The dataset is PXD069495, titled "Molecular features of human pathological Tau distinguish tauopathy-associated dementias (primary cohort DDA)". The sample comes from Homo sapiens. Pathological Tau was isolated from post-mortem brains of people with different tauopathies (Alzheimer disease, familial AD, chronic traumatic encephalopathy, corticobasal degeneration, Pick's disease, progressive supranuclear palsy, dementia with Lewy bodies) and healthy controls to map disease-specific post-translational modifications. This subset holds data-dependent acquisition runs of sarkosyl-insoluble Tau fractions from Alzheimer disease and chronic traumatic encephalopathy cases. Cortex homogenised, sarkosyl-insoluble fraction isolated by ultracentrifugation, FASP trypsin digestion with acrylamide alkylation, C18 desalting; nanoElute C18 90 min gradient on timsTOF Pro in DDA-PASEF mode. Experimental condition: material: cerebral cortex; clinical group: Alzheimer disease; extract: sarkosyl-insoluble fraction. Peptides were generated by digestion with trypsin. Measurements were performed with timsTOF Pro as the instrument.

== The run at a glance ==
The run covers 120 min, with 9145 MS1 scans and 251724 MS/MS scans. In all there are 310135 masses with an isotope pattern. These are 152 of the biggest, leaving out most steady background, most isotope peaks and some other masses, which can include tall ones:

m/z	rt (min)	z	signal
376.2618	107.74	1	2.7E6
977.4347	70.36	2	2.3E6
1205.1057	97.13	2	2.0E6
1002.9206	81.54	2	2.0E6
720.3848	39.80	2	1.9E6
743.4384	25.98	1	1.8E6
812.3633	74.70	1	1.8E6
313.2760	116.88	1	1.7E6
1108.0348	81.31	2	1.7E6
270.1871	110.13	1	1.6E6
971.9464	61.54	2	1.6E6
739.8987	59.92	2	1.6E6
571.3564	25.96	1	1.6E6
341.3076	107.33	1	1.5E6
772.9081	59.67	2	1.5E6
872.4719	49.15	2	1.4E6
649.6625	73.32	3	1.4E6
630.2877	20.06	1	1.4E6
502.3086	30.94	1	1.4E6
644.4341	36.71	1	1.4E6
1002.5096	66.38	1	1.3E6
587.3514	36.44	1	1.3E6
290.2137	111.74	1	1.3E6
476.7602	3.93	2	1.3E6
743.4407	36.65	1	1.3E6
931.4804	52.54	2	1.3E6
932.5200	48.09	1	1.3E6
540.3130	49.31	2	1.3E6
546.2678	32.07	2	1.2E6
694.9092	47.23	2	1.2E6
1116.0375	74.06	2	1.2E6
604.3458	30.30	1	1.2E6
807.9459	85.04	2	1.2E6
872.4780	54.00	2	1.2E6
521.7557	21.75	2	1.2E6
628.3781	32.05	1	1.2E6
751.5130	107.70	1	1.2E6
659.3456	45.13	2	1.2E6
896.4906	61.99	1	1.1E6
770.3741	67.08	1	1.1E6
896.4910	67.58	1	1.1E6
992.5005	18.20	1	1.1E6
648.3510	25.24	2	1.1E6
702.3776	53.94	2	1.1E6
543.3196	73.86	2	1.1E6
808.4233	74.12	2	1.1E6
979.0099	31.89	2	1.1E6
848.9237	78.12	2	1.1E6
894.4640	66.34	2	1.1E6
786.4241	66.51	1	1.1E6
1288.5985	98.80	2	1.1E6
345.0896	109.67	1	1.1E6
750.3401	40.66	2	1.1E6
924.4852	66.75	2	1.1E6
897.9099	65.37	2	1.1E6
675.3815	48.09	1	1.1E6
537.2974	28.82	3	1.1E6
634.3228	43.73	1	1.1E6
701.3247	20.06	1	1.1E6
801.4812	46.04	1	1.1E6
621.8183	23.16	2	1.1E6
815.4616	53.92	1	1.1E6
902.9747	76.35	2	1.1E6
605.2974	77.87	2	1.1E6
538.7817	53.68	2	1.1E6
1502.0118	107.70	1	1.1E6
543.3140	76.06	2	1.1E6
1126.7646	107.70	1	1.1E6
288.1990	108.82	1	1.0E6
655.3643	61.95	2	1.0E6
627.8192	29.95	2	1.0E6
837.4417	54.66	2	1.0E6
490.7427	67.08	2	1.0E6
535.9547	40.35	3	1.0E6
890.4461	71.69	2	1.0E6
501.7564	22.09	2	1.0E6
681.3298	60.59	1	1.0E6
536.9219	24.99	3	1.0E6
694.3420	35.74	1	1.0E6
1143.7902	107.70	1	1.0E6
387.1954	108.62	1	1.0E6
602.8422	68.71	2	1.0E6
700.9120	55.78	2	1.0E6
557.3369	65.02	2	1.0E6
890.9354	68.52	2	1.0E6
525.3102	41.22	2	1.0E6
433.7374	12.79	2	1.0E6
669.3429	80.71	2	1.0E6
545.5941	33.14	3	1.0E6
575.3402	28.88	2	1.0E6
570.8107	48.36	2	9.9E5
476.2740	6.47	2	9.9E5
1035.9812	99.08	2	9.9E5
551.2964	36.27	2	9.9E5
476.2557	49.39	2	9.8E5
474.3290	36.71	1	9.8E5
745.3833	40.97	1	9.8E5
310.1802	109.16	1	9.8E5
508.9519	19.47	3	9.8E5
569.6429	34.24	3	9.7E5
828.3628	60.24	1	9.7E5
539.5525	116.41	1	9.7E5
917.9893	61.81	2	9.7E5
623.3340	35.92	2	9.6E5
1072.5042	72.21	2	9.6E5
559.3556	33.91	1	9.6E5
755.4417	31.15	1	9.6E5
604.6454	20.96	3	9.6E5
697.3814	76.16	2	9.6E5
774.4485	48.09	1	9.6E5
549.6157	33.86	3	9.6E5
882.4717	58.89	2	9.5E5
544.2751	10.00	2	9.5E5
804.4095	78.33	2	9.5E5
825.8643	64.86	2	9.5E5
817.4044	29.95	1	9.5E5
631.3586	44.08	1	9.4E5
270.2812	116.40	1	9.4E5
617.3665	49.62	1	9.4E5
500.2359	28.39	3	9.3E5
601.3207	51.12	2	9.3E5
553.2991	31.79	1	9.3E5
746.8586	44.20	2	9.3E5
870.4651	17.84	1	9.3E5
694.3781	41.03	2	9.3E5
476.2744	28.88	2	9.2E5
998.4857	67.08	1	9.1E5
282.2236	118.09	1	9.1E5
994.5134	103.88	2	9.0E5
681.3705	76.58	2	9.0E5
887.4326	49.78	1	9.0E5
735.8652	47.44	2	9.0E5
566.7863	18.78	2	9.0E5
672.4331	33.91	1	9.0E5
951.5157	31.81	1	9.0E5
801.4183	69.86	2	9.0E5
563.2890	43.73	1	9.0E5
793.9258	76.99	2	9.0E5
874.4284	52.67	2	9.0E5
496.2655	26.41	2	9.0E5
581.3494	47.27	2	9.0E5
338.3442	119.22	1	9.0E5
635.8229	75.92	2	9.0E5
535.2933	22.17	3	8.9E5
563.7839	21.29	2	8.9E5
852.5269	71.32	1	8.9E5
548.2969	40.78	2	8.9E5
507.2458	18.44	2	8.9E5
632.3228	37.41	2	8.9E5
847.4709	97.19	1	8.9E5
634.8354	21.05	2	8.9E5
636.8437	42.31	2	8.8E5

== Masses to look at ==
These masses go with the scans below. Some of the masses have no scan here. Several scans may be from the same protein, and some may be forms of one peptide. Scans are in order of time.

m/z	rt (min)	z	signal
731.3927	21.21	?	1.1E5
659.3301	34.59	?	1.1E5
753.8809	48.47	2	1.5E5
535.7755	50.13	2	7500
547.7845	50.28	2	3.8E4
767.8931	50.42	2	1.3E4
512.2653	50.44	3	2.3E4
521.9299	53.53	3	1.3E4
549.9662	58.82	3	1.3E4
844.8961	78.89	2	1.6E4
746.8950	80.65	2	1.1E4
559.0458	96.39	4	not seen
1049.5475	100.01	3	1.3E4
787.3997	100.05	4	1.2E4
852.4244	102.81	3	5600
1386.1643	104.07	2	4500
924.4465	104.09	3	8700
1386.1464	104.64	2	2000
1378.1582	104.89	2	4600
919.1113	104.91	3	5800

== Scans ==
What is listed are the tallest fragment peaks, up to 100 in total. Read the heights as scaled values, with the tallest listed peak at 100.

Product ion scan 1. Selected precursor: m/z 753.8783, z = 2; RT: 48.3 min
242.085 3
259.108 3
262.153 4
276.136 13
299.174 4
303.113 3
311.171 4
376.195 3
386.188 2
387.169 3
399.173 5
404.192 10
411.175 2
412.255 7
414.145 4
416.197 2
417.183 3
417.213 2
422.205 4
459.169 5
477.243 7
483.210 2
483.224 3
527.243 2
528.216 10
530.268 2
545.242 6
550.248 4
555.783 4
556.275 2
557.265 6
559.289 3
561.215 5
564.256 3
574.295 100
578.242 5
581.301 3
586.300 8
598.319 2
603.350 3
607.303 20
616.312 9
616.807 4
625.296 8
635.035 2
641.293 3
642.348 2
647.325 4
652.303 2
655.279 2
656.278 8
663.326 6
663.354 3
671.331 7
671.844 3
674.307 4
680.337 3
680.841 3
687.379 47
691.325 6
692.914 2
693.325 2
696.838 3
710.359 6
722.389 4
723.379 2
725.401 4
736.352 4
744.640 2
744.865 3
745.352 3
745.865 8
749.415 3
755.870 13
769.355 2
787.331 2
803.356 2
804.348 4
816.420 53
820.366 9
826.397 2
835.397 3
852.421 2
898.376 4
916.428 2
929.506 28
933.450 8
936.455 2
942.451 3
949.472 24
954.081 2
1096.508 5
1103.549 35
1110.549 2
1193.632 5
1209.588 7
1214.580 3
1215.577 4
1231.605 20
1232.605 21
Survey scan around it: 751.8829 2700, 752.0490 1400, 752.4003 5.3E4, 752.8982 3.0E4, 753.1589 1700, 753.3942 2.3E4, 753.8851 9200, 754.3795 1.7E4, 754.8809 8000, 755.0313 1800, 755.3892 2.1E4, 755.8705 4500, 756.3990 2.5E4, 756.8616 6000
Rank 1: FQQC(pam)LELPSQSR (confident)
Source protein: Nck-associated protein 1 (NCKAP1, Q9Y2A7)
Ions assigned:
b2-NH3: 259.108
y2: 262.153
b2: 276.136
int(QC(pam)): 303.113
a3: 376.195
b3-H2O: 386.188
b3-NH3: 387.169
int(C(pam)LE-H2O): 399.173
b3: 404.192
int(QC(pam)L): 416.197
int(C(pam)LE): 417.183
y4: 477.243
int(C(pam)LEL): 530.268
int(QC(pam)LE): 545.242
a4: 550.248
y5-H2O: 556.275
y5-NH3: 557.265
b4-NH3: 561.215
y5: 574.295
b4: 578.242
y10-H2O 2+: 607.303
y10 2+: 616.312
a5: 663.326
y11-H2O 2+: 671.331
b5-NH3: 674.307
y11 2+: 680.337
y11 2+ M+1: 680.841
y6: 687.379
b5: 691.325
parent-H2O 2+: 744.865
parent-NH3 2+: 745.352
y7: 816.420
b6: 820.366
b7-NH3: 916.428
y8: 929.506
b7: 933.450
y9: 1103.549
y10-NH3: 1214.580
y10-NH3 M+1: 1215.577
y10: 1231.605
y10 M+1: 1232.605

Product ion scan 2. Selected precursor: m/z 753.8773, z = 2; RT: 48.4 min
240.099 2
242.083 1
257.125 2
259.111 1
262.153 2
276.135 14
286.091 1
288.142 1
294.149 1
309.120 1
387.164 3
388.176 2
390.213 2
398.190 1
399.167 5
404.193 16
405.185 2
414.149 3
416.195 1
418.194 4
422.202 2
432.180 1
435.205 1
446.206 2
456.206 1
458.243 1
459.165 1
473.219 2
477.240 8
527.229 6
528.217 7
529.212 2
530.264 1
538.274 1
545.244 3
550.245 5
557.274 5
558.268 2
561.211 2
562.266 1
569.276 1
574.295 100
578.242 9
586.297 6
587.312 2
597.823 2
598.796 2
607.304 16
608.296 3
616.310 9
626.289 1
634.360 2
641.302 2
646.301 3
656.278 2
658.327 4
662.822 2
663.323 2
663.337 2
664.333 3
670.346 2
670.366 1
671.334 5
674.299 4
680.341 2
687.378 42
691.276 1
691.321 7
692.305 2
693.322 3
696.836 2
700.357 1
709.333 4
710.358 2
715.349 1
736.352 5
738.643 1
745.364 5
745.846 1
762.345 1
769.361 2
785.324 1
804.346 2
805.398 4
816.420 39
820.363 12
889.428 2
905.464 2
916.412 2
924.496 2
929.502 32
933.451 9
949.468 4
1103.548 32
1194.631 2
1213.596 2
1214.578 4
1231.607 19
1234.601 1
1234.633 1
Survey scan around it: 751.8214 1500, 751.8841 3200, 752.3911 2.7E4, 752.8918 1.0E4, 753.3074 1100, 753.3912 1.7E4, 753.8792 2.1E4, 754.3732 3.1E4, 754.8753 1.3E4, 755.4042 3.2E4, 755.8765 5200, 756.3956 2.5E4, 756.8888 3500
The same precursor as scan 1 and at about the same time. Recurring here: that scan's y5, y6, y7, y8, y9, y10, y10 2+ and y11 2+.
Rank 1: FQQC(pam)LELPSQSR (confident)
Source protein: Nck-associated protein 1 (NCKAP1, Q9Y2A7)
Ions assigned:
int(QQ): 257.125
b2-NH3: 259.111
y2: 262.153
b2: 276.135
b3-NH3: 387.164
y3: 390.213
b3: 404.193
int(QC(pam)L): 416.195
y4: 477.240
int(C(pam)LEL): 530.264
a4: 550.245
y5-NH3: 557.274
b4-NH3: 561.211
y5: 574.295
b4: 578.242
y10-H2O 2+: 607.304
y10 2+: 616.310
y6-NH3: 670.346
y11-H2O 2+: 671.334
b5-NH3: 674.299
y11 2+: 680.341
y6: 687.378
b5: 691.321
parent-NH3 2+: 745.364
y7: 816.420
b6: 820.363
b7-NH3: 916.412
y8: 929.502
b7: 933.451
y9: 1103.548
y10-H2O: 1213.596
y10-NH3: 1214.578
y10: 1231.607

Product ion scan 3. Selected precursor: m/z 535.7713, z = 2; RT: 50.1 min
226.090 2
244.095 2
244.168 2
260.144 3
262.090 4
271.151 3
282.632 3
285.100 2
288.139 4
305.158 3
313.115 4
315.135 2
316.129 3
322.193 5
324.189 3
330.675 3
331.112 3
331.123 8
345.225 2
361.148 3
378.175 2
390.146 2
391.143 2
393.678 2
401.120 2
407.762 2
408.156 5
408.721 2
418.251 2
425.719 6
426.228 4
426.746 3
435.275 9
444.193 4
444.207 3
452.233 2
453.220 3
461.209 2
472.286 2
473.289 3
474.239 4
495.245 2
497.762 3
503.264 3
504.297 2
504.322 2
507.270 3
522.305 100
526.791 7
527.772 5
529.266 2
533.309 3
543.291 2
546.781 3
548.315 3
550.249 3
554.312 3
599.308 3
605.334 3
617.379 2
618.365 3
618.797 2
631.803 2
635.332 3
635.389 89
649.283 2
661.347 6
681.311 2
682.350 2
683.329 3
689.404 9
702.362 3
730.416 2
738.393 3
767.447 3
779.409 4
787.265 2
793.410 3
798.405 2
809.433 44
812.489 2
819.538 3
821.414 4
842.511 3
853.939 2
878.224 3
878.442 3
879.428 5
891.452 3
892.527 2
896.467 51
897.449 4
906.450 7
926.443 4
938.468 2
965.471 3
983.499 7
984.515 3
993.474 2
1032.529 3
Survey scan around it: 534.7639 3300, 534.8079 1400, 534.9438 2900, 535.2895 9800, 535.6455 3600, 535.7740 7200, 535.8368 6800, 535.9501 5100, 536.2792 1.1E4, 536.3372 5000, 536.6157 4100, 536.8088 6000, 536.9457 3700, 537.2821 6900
Rank 1: SSSC(pam)LSLFR (confident)
Source protein: Nck-associated protein 1 (NCKAP1, Q9Y2A7)
Ions assigned:
b3-H2O: 244.095
int(C(pam)L-CO): 260.144
int(C(pam)L): 288.139
y2-NH3: 305.158
y3: 435.275
y4-H2O: 504.297
y4: 522.305
y5-H2O: 617.379
y5-NH3: 618.365
y5: 635.389
y6: 809.433
y7: 896.467
y8: 983.499

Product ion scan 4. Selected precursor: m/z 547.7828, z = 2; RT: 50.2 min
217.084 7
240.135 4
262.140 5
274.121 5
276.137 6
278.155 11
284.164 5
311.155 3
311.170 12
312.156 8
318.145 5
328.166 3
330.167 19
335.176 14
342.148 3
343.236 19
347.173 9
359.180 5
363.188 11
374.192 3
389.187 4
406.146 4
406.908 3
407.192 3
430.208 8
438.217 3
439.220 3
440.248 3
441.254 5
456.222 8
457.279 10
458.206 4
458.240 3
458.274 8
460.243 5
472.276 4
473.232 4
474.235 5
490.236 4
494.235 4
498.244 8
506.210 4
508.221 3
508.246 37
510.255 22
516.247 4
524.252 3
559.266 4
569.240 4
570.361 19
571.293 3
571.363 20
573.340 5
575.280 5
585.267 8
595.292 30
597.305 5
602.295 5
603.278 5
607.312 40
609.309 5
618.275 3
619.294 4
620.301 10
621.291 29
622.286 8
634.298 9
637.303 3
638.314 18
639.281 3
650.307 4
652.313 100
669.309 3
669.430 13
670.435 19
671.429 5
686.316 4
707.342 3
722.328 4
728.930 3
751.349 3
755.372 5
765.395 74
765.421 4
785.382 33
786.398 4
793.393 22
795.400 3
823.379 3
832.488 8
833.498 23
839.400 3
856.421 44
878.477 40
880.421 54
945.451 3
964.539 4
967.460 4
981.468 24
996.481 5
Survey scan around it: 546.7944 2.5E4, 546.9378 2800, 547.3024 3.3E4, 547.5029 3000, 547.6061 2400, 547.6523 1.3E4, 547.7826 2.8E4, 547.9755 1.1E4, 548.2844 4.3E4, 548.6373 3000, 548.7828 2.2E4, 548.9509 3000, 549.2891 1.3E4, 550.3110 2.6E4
Rank 1: SELLGPYGMK (confident)
Source protein: Nck-associated protein 1 (NCKAP1, Q9Y2A7)
Ions assigned:
b2: 217.084
y2: 278.155
b3-H2O: 312.156
y3-NH3: 318.145
b3: 330.167
y3: 335.176
y4: 498.244
y5: 595.292
y6: 652.313
y7: 765.395
y8: 878.477

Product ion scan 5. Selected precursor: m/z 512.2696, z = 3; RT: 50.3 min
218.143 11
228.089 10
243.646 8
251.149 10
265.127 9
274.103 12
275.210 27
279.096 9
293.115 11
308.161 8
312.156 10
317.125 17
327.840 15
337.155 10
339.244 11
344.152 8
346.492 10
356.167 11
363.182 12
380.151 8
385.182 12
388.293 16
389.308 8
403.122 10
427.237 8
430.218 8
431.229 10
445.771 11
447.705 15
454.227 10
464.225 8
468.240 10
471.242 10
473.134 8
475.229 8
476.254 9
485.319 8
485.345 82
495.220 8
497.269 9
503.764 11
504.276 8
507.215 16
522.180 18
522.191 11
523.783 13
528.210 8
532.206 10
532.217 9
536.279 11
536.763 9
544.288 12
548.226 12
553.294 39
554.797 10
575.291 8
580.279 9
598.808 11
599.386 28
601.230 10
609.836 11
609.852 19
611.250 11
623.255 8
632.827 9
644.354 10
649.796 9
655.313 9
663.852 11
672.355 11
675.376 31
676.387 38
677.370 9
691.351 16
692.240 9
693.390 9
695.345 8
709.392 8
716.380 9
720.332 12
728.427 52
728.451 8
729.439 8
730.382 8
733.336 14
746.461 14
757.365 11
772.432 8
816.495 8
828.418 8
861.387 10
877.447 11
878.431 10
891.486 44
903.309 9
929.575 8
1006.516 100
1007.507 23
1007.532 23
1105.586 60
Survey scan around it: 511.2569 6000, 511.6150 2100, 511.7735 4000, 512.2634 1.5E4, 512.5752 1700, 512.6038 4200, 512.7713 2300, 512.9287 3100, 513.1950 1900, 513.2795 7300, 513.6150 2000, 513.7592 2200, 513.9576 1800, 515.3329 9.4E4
Rank 1: GQMIVDYENPLKK (confident)
Source protein: Nck-associated protein 1 (NCKAP1, Q9Y2A7)
Ions assigned:
y2: 275.210
b3: 317.125
y3: 388.293
b4: 430.218
int(ENPL): 454.227
y4: 485.345
y8 2+: 503.764
int(DYEN): 522.180
y9-H2O 2+: 544.288
y9 2+: 553.294
y5: 599.386
y10 2+: 609.836
y6: 728.427
y12-H2O 2+: 730.382
y7: 891.486
y8: 1006.516
y9: 1105.586

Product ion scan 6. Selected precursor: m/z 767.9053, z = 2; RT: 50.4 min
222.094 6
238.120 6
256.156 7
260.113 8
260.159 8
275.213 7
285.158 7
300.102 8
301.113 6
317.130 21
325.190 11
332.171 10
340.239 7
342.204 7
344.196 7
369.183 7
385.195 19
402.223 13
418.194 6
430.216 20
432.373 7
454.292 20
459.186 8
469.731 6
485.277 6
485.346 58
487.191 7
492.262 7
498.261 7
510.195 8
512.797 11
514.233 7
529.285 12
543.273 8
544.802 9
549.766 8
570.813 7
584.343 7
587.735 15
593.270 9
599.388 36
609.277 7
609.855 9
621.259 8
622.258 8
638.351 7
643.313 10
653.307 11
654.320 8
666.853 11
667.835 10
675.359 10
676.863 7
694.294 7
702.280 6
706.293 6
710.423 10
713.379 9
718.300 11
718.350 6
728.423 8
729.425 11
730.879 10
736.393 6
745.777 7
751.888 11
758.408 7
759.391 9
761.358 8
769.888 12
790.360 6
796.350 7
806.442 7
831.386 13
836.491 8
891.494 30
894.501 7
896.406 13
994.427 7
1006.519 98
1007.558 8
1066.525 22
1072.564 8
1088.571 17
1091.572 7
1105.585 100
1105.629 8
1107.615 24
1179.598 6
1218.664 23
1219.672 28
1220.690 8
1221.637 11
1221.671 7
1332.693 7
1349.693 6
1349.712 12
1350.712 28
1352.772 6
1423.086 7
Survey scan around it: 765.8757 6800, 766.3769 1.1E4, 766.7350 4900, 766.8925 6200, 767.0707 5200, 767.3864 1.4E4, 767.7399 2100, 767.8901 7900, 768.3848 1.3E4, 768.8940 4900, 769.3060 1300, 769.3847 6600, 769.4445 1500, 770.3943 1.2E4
The same neutral mass as scan 5, at another charge and at about the same time. The peaks in common include that scan's b4, y2, y4, y5, y6, y7, y8 and y9.
Rank 1: GQMIVDYENPLKK (confident)
Source protein: Nck-associated protein 1 (NCKAP1, Q9Y2A7)
Ions assigned:
y2: 275.213
b3-NH3: 300.102
b3: 317.130
int(NPL): 325.190
b4: 430.216
y4: 485.346
b5: 529.285
y5: 599.388
y11-NH3 2+: 666.853
y11 2+: 675.359
y6-H2O: 710.423
y6: 728.423
y12-NH3 2+: 730.879
parent-NH3 2+: 759.391
b7-NH3: 790.360
y7: 891.494
y8: 1006.519
y9-NH3: 1088.571
y9: 1105.585
y10: 1218.664
y10 M+1: 1219.672
y11-NH3: 1332.693
y11: 1349.712

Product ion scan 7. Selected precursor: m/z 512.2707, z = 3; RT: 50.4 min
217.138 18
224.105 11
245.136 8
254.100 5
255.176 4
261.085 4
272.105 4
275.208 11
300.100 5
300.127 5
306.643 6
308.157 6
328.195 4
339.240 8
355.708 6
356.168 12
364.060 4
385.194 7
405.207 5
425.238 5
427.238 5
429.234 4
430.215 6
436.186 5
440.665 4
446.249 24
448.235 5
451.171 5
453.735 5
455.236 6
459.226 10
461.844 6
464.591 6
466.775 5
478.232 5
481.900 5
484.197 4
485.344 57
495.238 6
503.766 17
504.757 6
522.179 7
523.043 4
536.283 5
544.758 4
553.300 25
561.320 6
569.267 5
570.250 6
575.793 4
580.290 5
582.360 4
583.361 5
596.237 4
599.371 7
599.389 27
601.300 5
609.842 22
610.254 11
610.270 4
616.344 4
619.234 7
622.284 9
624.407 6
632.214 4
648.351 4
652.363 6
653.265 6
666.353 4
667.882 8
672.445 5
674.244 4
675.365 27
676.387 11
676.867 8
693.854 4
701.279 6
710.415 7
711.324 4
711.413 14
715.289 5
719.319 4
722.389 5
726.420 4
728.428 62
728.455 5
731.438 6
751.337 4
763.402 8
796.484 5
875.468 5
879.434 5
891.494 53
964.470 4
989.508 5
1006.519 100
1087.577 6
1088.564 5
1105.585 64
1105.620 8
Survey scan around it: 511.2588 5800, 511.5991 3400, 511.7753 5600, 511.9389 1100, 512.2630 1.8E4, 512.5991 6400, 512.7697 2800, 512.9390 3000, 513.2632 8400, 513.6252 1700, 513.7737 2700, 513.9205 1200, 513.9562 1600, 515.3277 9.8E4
The same precursor as scan 5 and at about the same time. Recurring here: scan 5's y5, y6, y7, y8, y8 2+, y9, y9 2+ and y10 2+.
Rank 1: GQMIVDYENPLKK (confident)
Source protein: Nck-associated protein 1 (NCKAP1, Q9Y2A7)
Ions assigned:
y2: 275.208
b3-NH3: 300.100
int(PLK): 339.240
y6-H2O 2+: 355.708
b4: 430.215
y7 2+: 446.249
int(MIVD): 459.226
y4: 485.344
y8 2+: 503.766
y9 2+: 553.300
y5-NH3: 582.360
y5: 599.389
y10 2+: 609.842
y11-H2O 2+: 666.353
y11 2+: 675.365
y6-H2O: 710.415
y6-NH3: 711.413
y6: 728.428
y7: 891.494
y8-NH3: 989.508
y8: 1006.519
y9-H2O: 1087.577
y9-NH3: 1088.564
y9: 1105.585

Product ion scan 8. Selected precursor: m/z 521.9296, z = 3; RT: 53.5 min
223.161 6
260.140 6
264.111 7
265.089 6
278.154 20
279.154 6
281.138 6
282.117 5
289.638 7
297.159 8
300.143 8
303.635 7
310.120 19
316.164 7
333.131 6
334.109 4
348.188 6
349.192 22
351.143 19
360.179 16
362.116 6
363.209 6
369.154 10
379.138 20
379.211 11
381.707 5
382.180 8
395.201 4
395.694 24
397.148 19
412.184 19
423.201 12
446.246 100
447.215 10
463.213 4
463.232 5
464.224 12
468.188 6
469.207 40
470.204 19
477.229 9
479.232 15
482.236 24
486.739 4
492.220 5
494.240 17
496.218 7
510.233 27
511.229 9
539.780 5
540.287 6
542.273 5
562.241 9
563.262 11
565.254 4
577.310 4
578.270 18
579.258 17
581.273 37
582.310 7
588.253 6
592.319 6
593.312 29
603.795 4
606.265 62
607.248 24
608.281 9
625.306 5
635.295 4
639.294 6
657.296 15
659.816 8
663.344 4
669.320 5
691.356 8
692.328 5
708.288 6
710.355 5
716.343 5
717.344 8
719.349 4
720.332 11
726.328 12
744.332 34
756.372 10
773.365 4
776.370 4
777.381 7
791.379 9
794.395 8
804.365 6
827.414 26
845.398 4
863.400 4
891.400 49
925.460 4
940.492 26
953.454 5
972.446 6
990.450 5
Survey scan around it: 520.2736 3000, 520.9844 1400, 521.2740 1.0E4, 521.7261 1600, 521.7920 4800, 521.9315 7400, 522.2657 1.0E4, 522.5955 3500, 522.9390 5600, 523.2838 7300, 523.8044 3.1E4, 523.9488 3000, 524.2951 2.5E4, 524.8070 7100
Rank 1: QVSN(deam)GHIAYFPAMK (possible)
Source protein: Nck-associated protein 1 (NCKAP1, Q9Y2A7), if the peptide is right
Ions assigned:
y2: 278.154
y5 2+: 297.159
b6-H2O 2+: 303.635
int(FPA): 316.164
y3: 349.192
b7-H2O 2+: 360.179
int(GHIA): 379.211
int(AYF): 382.180
b8-H2O 2+: 395.694
int(SN(deam)GH): 397.148
b4-H2O: 412.184
int(N(deam)GHI): 423.201
y4: 446.246
b5-H2O: 469.207
b9-H2O 2+: 477.229
int(AYFP): 479.232
y5: 593.312
b6-H2O: 606.265
b6-NH3: 607.248
y11 2+: 625.306
b12-NH3 2+: 635.295
y12-H2O 2+: 659.816
b7-H2O: 719.349
b7-NH3: 720.332
y6: 756.372
b8-NH3: 791.379
y7: 827.414
y8: 940.492
b9-H2O: 953.454

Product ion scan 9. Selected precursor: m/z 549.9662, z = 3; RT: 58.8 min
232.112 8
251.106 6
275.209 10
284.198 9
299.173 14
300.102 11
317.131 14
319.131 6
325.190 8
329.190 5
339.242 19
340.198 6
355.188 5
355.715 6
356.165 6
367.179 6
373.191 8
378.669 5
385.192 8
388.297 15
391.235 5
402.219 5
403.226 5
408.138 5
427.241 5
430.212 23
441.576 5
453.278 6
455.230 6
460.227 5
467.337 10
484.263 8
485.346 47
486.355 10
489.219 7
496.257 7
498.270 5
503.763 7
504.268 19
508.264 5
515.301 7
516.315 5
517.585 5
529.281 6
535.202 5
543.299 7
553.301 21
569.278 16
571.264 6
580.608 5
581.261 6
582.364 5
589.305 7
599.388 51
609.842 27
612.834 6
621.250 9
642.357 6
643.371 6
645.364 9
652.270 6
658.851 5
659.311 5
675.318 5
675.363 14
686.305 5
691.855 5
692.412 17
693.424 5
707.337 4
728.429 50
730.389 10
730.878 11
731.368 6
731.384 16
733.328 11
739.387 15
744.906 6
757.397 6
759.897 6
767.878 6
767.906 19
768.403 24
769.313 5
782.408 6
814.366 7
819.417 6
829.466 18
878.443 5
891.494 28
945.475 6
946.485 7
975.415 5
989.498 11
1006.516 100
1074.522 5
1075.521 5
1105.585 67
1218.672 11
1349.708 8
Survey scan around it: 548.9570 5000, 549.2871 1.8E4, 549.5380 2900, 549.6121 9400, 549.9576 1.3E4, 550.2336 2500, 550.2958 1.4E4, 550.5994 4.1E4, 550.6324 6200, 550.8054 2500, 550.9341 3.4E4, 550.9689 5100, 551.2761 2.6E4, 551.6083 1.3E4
Compared with scan 6, the neutral mass is about 113.08 Da heavier. Recurring here: scan 6's y5, y6, y7, y8, y9, y10, y11 and y11 2+. Moved by the same mass: scan 6's b3 to 430.212 (b4 here), b4 to 543.299 (b5 here), b5 to 642.357 (b6 here).
Rank 1: LGQMIVDYENPLKK (confident)
Source protein: Nck-associated protein 1 (NCKAP1, Q9Y2A7)
Ions assigned:
y2: 275.209
b3: 299.173
int(GQM): 317.131
int(NPL): 325.190
int(PLK): 339.242
y6-H2O 2+: 355.715
int(QMI): 373.191
y3: 388.297
a4: 402.219
int(DYE): 408.138
b4: 430.212
y4-H2O: 467.337
y4: 485.346
y8 2+: 503.763
a5: 515.301
b5: 543.299
y9 2+: 553.301
y5-NH3: 582.364
y5: 599.388
y10 2+: 609.842
b6: 642.357
y11 2+: 675.363
y6: 728.429
y12-H2O 2+: 730.389
y12-NH3 2+: 730.878
y12-NH3 2+ M+1: 731.384
y12 2+: 739.387
b7: 757.397
y13 2+: 767.906
y13 2+ M+1: 768.403
y7: 891.494
y8-NH3: 989.498
y8: 1006.516
y9: 1105.585
y10: 1218.672
y11: 1349.708

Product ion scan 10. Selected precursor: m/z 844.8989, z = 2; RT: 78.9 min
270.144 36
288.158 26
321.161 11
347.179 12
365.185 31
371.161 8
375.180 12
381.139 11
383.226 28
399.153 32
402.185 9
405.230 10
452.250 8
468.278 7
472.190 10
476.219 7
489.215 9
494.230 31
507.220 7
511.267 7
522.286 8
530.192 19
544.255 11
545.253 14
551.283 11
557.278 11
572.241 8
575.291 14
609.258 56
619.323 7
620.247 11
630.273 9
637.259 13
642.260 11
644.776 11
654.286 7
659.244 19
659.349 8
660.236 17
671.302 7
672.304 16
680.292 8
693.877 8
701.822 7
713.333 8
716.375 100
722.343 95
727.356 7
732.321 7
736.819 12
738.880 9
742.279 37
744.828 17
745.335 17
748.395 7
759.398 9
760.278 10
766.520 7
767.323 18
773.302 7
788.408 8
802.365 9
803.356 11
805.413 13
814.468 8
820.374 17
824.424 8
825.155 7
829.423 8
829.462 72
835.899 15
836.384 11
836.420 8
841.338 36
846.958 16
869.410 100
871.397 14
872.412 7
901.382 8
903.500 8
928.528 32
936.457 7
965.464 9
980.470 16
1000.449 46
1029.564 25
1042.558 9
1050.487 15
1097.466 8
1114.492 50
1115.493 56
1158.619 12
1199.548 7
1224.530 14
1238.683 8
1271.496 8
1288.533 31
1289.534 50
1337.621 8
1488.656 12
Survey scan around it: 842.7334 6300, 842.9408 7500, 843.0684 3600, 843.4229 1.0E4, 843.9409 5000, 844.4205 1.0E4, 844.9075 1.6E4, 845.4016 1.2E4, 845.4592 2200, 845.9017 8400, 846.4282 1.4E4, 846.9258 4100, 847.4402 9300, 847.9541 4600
Rank 1: SLSLC(pam)NMFLDEM(ox)AK (confident)
Source protein: Nck-associated protein 1 (NCKAP1, Q9Y2A7)
Ions assigned:
b3-H2O: 270.144
b3: 288.158
y3-H2O: 347.179
y3: 365.185
b4-H2O: 383.226
y4-H2O: 476.219
int(SLC(pam)N): 489.215
y4: 494.230
b5-H2O: 557.278
b5: 575.291
y5: 609.258
y10 2+: 644.776
b6-NH3: 672.304
y6: 722.343
y12 2+: 744.828
y12 2+ M+1: 745.335
b7-H2O: 802.365
b7-NH3: 803.356
y7-CH4SO: 805.413
b7: 820.374
parent-NH3 2+: 836.384
y7: 869.410
y8-CH4SO: 936.457
y8: 1000.449
y9-NH3: 1097.466
y9: 1114.492
y9 M+1: 1115.493
y10-NH3: 1271.496
y10: 1288.533
y10 M+1: 1289.534
y11-CH4SO: 1337.621
y12: 1488.656

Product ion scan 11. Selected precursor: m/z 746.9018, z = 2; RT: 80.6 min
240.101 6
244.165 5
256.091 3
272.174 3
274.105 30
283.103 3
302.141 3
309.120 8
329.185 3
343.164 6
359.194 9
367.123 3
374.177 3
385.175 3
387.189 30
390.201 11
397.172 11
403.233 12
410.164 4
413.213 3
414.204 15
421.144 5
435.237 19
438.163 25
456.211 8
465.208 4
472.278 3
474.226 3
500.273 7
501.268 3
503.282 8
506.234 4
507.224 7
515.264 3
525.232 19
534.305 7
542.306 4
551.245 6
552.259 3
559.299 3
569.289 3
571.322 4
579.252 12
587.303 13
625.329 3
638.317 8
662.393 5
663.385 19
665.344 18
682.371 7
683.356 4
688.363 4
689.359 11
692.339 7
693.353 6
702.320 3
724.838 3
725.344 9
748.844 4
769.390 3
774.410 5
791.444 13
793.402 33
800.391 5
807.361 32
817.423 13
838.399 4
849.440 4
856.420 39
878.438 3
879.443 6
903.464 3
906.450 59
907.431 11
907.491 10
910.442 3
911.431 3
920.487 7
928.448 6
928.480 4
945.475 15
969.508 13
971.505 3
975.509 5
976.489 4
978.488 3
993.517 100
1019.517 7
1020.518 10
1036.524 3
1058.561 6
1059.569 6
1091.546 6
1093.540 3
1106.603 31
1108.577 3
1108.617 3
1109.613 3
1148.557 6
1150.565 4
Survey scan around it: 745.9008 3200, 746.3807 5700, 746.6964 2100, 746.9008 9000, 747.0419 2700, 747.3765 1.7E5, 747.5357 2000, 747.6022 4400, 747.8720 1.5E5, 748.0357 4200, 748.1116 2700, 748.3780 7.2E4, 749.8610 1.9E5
Rank 1: SDALISLQMVYPR (confident)
Source protein: Nck-associated protein 1 (NCKAP1, Q9Y2A7)
Ions assigned:
b3-H2O: 256.091
y2: 272.174
b3: 274.105
int(SLQ): 329.185
a4: 359.194
b4: 387.189
y3: 435.237
a5: 472.278
b5: 500.273
y4: 534.305
b6-H2O: 569.289
b6: 587.303
y5: 665.344
b7-H2O: 682.371
y6: 793.402
y8-H2O: 975.509
y8-NH3: 976.489
y8: 993.517
b10: 1058.561
b10 M+1: 1059.569
y9: 1106.603

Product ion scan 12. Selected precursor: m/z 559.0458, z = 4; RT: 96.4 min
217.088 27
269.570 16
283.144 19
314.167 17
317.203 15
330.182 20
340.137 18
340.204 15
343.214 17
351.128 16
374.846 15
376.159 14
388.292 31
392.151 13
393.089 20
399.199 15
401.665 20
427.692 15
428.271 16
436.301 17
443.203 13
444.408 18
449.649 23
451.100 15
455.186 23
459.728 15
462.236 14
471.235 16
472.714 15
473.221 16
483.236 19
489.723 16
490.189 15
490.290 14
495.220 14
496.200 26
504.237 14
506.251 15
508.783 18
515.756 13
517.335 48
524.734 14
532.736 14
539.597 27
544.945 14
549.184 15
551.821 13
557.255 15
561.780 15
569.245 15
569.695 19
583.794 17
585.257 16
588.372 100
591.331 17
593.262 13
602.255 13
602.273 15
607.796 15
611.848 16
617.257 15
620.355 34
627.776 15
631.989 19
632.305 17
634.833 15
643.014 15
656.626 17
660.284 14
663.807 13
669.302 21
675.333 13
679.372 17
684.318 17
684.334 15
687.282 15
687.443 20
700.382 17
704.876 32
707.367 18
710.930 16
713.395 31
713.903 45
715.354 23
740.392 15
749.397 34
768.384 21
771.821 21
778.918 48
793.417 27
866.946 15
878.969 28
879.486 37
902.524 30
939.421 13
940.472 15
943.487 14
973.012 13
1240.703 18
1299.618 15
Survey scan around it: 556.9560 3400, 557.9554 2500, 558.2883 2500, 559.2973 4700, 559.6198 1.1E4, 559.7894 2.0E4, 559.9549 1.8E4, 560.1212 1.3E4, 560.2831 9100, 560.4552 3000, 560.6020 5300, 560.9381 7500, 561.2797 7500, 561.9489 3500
Rank 1: FLSESLMWHISSQVAELKK (confident)
Source protein: Nck-associated protein 1 (NCKAP1, Q9Y2A7)
Ions assigned:
b3-H2O: 330.182
y3: 388.292
int(MWH): 455.186
y4: 517.335
y10 2+: 551.821
b9-H2O 2+: 557.255
y5: 588.372
y11-NH3 2+: 611.848
y11 2+: 620.355
y6: 687.443
y12-NH3 2+: 704.876
y12 2+: 713.395
y13 2+: 778.918
y15 2+: 878.969
y8: 902.524
y16 2+: 943.487

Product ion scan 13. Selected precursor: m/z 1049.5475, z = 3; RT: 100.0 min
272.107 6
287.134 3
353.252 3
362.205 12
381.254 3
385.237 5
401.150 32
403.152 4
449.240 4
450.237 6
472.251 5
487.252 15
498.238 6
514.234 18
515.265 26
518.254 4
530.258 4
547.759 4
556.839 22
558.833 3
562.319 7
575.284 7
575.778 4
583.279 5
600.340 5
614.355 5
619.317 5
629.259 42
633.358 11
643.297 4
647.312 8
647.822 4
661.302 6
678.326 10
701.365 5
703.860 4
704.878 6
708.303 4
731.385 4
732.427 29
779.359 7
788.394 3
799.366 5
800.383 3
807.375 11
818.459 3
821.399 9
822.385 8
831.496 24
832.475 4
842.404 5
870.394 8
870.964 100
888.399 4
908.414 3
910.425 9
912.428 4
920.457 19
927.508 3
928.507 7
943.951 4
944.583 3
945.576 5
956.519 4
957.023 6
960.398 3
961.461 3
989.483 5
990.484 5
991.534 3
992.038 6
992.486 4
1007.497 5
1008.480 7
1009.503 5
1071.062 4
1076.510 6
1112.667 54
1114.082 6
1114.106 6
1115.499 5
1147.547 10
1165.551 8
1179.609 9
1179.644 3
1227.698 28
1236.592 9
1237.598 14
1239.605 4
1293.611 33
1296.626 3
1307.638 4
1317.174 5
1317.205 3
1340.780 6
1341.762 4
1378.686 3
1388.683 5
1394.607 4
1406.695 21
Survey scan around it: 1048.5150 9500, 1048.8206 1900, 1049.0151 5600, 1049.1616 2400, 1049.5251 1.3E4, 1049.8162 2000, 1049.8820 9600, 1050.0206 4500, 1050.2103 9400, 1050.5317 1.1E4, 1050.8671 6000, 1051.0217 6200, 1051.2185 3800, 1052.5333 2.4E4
Rank 1: VAMNVYELSSAAGLPC(pam)EIDPALVVALSSQK (confident)
Source protein: Nck-associated protein 1 (NCKAP1, Q9Y2A7)
Ions assigned:
int(PC(pam)): 272.107
int(SAAG): 287.134
y3: 362.205
int(PC(pam)E): 401.150
y4: 449.240
b5-NH3: 498.238
int(LPC(pam)E): 514.234
b5: 515.265
y11 2+: 556.839
y5: 562.319
y12 2+: 614.355
int(PC(pam)EID): 629.259
y6: 633.358
b6-NH3: 661.302
b6: 678.326
y7: 732.427
b7: 807.375
y8: 831.496
y16 2+: 870.964
b8: 920.457
y17 2+: 927.508
y9: 944.583
b9-H2O: 989.483
b9-H2O M+1: 990.484
y19 2+: 991.534
y19 2+ M+1: 992.038
b9: 1007.497
b10-H2O: 1076.510
y11: 1112.667
y22 2+: 1114.082
b11-H2O: 1147.547
b11: 1165.551
y12: 1227.698
b12: 1236.592
b13: 1293.611
y13: 1340.780
b14-H2O: 1388.683
b14: 1406.695

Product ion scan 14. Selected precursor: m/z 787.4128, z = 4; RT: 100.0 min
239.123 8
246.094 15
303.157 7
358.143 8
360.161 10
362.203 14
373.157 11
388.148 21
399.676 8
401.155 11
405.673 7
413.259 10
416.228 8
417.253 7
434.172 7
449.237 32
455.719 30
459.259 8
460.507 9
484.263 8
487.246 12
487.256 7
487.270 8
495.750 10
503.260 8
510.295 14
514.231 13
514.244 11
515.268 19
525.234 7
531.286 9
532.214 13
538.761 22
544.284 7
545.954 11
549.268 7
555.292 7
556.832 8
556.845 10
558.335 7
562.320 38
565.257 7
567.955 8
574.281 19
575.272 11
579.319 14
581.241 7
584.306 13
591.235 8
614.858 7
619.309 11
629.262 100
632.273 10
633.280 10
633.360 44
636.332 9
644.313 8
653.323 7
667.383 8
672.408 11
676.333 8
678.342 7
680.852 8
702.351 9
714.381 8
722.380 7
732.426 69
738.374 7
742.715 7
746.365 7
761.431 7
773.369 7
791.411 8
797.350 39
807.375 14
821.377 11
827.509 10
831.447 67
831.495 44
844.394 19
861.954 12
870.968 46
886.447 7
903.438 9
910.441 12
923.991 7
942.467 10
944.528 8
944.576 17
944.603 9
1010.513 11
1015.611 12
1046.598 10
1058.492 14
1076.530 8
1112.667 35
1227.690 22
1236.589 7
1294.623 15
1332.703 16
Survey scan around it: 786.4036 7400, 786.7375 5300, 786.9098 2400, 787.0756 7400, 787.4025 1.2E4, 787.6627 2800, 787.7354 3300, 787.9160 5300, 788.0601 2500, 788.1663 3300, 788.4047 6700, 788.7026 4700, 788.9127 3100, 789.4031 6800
The same neutral mass as scan 13, in a different charge state and at about the same time. The peaks in common include that scan's y6, y7, y8, y9, y11, y11 2+, y12 and y16 2+.
Rank 1: VAMNVYELSSAAGLPC(pam)EIDPALVVALSSQK (probable)
Source protein: Nck-associated protein 1 (NCKAP1, Q9Y2A7)
Ions assigned:
y3: 362.203
y4: 449.237
a5: 487.270
int(LPC(pam)E): 514.231
b5: 515.268
y11 2+: 556.832
y5: 562.320
int(PC(pam)EID): 629.262
y6: 633.360
y7: 732.426
b7: 807.375
y8: 831.495
y16-H2O 2+: 861.954
y16 2+: 870.968
b8-NH3: 903.438
y9: 944.576
y10: 1015.611
b10-H2O: 1076.530
y11: 1112.667
y12: 1227.690
b12: 1236.589

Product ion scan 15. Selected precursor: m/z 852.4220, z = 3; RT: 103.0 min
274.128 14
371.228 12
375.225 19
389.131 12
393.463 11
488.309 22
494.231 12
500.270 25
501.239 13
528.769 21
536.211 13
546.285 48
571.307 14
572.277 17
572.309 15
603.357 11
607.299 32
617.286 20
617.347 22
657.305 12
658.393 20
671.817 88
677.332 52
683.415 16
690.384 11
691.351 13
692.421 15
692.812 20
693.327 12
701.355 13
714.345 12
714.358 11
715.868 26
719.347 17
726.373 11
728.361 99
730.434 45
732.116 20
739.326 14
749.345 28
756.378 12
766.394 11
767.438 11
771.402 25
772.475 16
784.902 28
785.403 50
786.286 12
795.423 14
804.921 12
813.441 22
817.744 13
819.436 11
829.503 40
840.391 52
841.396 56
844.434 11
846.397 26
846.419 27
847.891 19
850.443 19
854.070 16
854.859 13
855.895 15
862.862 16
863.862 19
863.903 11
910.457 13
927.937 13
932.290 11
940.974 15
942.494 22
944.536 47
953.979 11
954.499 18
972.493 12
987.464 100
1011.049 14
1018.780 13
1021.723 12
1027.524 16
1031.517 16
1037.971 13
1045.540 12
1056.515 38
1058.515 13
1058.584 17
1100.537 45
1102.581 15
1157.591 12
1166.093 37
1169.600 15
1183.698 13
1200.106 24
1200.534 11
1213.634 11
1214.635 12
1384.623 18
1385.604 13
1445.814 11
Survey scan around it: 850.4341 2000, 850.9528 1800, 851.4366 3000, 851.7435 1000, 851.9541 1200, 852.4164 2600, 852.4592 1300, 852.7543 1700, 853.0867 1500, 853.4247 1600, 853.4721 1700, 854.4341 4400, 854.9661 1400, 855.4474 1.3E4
Rank 1: SADDFIDKHIAELIFYMEELR (probable)
Source protein: Nck-associated protein 1 (NCKAP1, Q9Y2A7)
Ions assigned:
b4: 389.131
y7 2+: 494.231
y4: 546.285
b11 2+: 607.299
b12 2+: 671.817
y5: 677.332
b13-H2O 2+: 719.347
b13 2+: 728.361
b14 2+: 784.902
b14 2+ M+1: 785.403
y6: 840.391
parent-H2O 3+: 846.419
y15 2+: 953.979
y7: 987.464
y8: 1100.537
y9: 1213.634
y9 M+1: 1214.635

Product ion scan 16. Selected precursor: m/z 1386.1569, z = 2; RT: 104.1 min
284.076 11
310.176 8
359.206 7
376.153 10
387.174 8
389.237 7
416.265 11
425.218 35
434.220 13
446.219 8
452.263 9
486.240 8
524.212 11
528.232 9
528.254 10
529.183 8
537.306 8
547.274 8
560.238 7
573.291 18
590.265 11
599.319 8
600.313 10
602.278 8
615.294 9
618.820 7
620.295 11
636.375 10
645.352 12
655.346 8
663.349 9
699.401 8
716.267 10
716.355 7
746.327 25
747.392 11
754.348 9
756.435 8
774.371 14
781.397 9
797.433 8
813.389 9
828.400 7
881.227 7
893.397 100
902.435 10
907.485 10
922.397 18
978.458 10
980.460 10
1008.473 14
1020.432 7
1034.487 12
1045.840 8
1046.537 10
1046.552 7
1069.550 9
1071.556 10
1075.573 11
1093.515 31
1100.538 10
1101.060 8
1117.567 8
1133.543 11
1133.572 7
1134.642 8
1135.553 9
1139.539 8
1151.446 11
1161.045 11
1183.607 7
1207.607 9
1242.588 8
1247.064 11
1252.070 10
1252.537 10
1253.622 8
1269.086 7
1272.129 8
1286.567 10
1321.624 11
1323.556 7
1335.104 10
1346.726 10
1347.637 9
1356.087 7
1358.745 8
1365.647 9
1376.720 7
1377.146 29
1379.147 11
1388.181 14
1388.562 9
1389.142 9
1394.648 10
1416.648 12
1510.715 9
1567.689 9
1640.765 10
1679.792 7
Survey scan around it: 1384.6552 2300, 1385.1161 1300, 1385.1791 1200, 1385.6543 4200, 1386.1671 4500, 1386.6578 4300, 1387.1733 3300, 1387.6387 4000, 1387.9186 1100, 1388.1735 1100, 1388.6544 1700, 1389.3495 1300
Rank 1: MVDSLVEM(ox)LVETSDLSIFC(pam)FYSR (probable)
Source protein: Nck-associated protein 1 (NCKAP1, Q9Y2A7)
Ions assigned:
int(VEM(ox)): 376.153
y3: 425.218
b5-H2O: 528.254
y5: 746.327
b7: 774.371
y6: 893.397
b9: 1034.487
y8: 1093.515
b10: 1133.572
y10: 1321.624
parent-H2O 2+: 1377.146

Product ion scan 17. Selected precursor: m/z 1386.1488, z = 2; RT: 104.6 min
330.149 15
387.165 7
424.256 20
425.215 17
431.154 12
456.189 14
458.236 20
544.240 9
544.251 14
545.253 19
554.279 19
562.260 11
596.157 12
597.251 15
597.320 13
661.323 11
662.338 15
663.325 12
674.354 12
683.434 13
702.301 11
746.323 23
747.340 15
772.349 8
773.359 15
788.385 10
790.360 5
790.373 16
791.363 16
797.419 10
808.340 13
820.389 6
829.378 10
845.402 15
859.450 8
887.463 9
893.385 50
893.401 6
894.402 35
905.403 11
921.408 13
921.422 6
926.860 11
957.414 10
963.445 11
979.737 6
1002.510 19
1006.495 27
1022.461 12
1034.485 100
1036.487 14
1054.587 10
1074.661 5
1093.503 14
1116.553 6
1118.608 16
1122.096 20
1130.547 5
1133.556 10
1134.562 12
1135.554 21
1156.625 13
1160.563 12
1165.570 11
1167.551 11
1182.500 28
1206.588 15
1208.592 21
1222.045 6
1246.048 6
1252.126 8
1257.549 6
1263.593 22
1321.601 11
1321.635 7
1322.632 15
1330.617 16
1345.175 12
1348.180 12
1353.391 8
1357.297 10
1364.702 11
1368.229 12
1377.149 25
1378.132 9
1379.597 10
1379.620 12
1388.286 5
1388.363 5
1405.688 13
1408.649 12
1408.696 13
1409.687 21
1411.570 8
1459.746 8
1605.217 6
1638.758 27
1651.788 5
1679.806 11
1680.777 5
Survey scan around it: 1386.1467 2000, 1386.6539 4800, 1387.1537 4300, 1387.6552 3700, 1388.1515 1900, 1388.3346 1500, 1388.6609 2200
Same precursor as scan 16. A modification may sit on another residue here, which would move the fragments between the two sites. The peaks in common include scan 16's b9, b10, y3, y5, y6, y8 and y10.
Rank 1: M(ox)VDSLVEMLVETSDLSIFC(pam)FYSR (confident)
Source protein: Nck-associated protein 1 (NCKAP1, Q9Y2A7)
Ions assigned:
y3: 425.215
b4-H2O: 431.154
b5-H2O: 544.240
y4-H2O: 554.279
b5: 562.260
b6-CH4SO: 597.320
b6: 661.323
y5: 746.323
b7-H2O: 772.349
b7: 790.360
y6: 893.401
b8: 921.408
y7: 1006.495
b9: 1034.485
y8: 1093.503
b10: 1133.556
b10 M+1: 1134.562
y9: 1206.588
y10: 1321.635
parent-H2O 2+: 1377.149
y11: 1408.649
y13: 1638.758

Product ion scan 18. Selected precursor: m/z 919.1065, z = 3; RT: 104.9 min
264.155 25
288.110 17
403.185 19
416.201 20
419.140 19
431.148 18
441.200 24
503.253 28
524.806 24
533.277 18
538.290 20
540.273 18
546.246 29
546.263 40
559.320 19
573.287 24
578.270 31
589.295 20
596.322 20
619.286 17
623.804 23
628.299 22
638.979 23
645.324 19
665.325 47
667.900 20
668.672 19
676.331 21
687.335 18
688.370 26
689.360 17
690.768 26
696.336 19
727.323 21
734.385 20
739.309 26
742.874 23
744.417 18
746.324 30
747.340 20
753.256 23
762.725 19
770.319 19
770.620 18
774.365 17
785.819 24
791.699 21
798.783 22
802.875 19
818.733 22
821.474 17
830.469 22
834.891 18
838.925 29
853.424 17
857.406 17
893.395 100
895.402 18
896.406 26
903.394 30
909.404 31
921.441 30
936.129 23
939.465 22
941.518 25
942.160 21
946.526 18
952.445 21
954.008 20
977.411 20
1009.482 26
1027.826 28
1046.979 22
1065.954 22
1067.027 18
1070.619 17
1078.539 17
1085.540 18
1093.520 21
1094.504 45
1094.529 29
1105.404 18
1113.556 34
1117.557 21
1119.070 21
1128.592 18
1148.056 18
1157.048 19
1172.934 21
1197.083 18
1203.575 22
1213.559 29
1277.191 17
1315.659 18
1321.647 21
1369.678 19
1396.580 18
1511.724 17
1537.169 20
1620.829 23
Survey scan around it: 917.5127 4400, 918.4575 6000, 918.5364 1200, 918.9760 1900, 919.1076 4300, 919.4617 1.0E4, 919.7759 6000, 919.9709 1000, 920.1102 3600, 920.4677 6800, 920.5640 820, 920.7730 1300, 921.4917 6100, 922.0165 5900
Against scan 17, the neutral mass is about 15.99 Da lighter. The peaks in common include that scan's y5, y6 and y8. Moved by the same mass: scan 17's b5 to 546.263, b6 to 645.324, b7 to 774.365, b10 to 1117.557.
Rank 1: MVDSLVEMLVETSDLSIFC(pam)FYSR (probable)
Source protein: Nck-associated protein 1 (NCKAP1, Q9Y2A7)
Ions assigned:
b5: 546.263
b6: 645.324
y5: 746.324
b7: 774.365
y6: 893.395
y17-H2O 2+: 1046.979
y8: 1093.520
b10: 1117.557
y20-NH3 2+: 1197.083

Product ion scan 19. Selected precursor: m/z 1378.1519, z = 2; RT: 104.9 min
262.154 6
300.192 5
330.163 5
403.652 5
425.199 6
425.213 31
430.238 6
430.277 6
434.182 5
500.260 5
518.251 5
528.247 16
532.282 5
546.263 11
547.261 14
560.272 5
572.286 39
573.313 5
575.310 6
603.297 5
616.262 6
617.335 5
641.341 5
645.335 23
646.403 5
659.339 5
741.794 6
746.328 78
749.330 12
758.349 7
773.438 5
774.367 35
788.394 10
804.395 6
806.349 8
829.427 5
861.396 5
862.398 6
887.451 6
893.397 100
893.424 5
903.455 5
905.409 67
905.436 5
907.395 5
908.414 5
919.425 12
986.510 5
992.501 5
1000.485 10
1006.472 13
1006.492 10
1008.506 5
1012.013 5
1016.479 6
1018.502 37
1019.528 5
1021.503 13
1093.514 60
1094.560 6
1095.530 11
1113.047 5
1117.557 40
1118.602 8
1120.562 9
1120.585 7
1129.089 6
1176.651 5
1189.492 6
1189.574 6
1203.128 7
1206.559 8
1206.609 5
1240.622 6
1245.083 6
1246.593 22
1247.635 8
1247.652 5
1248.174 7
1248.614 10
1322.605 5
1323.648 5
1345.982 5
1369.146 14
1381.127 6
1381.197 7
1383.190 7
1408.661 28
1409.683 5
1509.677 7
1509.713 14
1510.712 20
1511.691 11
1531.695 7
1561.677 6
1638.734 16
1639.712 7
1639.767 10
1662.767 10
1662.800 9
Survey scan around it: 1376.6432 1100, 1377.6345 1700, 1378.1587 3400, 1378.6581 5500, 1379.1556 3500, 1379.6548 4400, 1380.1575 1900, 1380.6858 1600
Same neutral mass as scan 18, at another charge and at about the same time. Recurring here: that scan's b5, b6, b7, b10, y5, y6 and y8.
Rank 1: MVDSLVEMLVETSDLSIFC(pam)FYSR (confident)
Source protein: Nck-associated protein 1 (NCKAP1, Q9Y2A7)
Ions assigned:
y2: 262.154
int(SLV): 300.192
int(VET): 330.163
y3: 425.213
b5-H2O: 528.247
b5: 546.263
y4: 572.286
a6: 617.335
b6: 645.335
y5: 746.328
b7: 774.367
y6: 893.397
b8: 905.409
b9-H2O: 1000.485
y7: 1006.472
b9: 1018.502
y8: 1093.514
b10: 1117.557
y9-NH3: 1189.574
y9: 1206.609
b11: 1246.593
parent-H2O 2+: 1369.146
y11: 1408.661
y12: 1509.713
y12 M+1: 1510.712
b14-H2O: 1531.695
y13: 1638.734
b15: 1662.800

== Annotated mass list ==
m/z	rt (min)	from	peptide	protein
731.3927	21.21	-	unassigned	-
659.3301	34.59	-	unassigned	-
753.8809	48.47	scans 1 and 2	FQQC(pam)LELPSQSR	NCKAP1
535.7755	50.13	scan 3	SSSC(pam)LSLFR	NCKAP1
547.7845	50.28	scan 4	SELLGPYGMK	NCKAP1
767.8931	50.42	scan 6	GQMIVDYENPLKK	NCKAP1
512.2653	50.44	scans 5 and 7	GQMIVDYENPLKK	NCKAP1
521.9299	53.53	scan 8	QVSN(deam)GHIAYFPAMK (uncertain)	NCKAP1, if the peptide is right
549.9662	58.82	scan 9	LGQMIVDYENPLKK	NCKAP1
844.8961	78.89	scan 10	SLSLC(pam)NMFLDEM(ox)AK	NCKAP1
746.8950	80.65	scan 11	SDALISLQMVYPR	NCKAP1
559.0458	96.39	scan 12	FLSESLMWHISSQVAELKK	NCKAP1
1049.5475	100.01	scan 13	VAMNVYELSSAAGLPC(pam)EIDPALVVALSSQK	NCKAP1
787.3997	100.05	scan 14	VAMNVYELSSAAGLPC(pam)EIDPALVVALSSQK	NCKAP1
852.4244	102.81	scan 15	SADDFIDKHIAELIFYMEELR	NCKAP1
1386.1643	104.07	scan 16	MVDSLVEM(ox)LVETSDLSIFC(pam)FYSR	NCKAP1
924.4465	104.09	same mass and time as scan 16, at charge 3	MVDSLVEM(ox)LVETSDLSIFC(pam)FYSR	NCKAP1
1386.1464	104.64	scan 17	M(ox)VDSLVEMLVETSDLSIFC(pam)FYSR	NCKAP1
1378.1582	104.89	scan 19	MVDSLVEMLVETSDLSIFC(pam)FYSR	NCKAP1
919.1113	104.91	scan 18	MVDSLVEMLVETSDLSIFC(pam)FYSR	NCKAP1

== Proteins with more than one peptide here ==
- Scans 1, 2, 3, 4, 5, 6, 7, 9, 10, 11, 12, 13, 14, 15, 16, 17, 18 and 19: 11 peptides of Nck-associated protein 1 (NCKAP1, Q9Y2A7). These scans cover residues 178-191, 204-216, 289-297, 396-416, 525-547, 553-564, 595-608, 840-868 and 954-983 of its 1128 residues. Scan 8 may belong here too.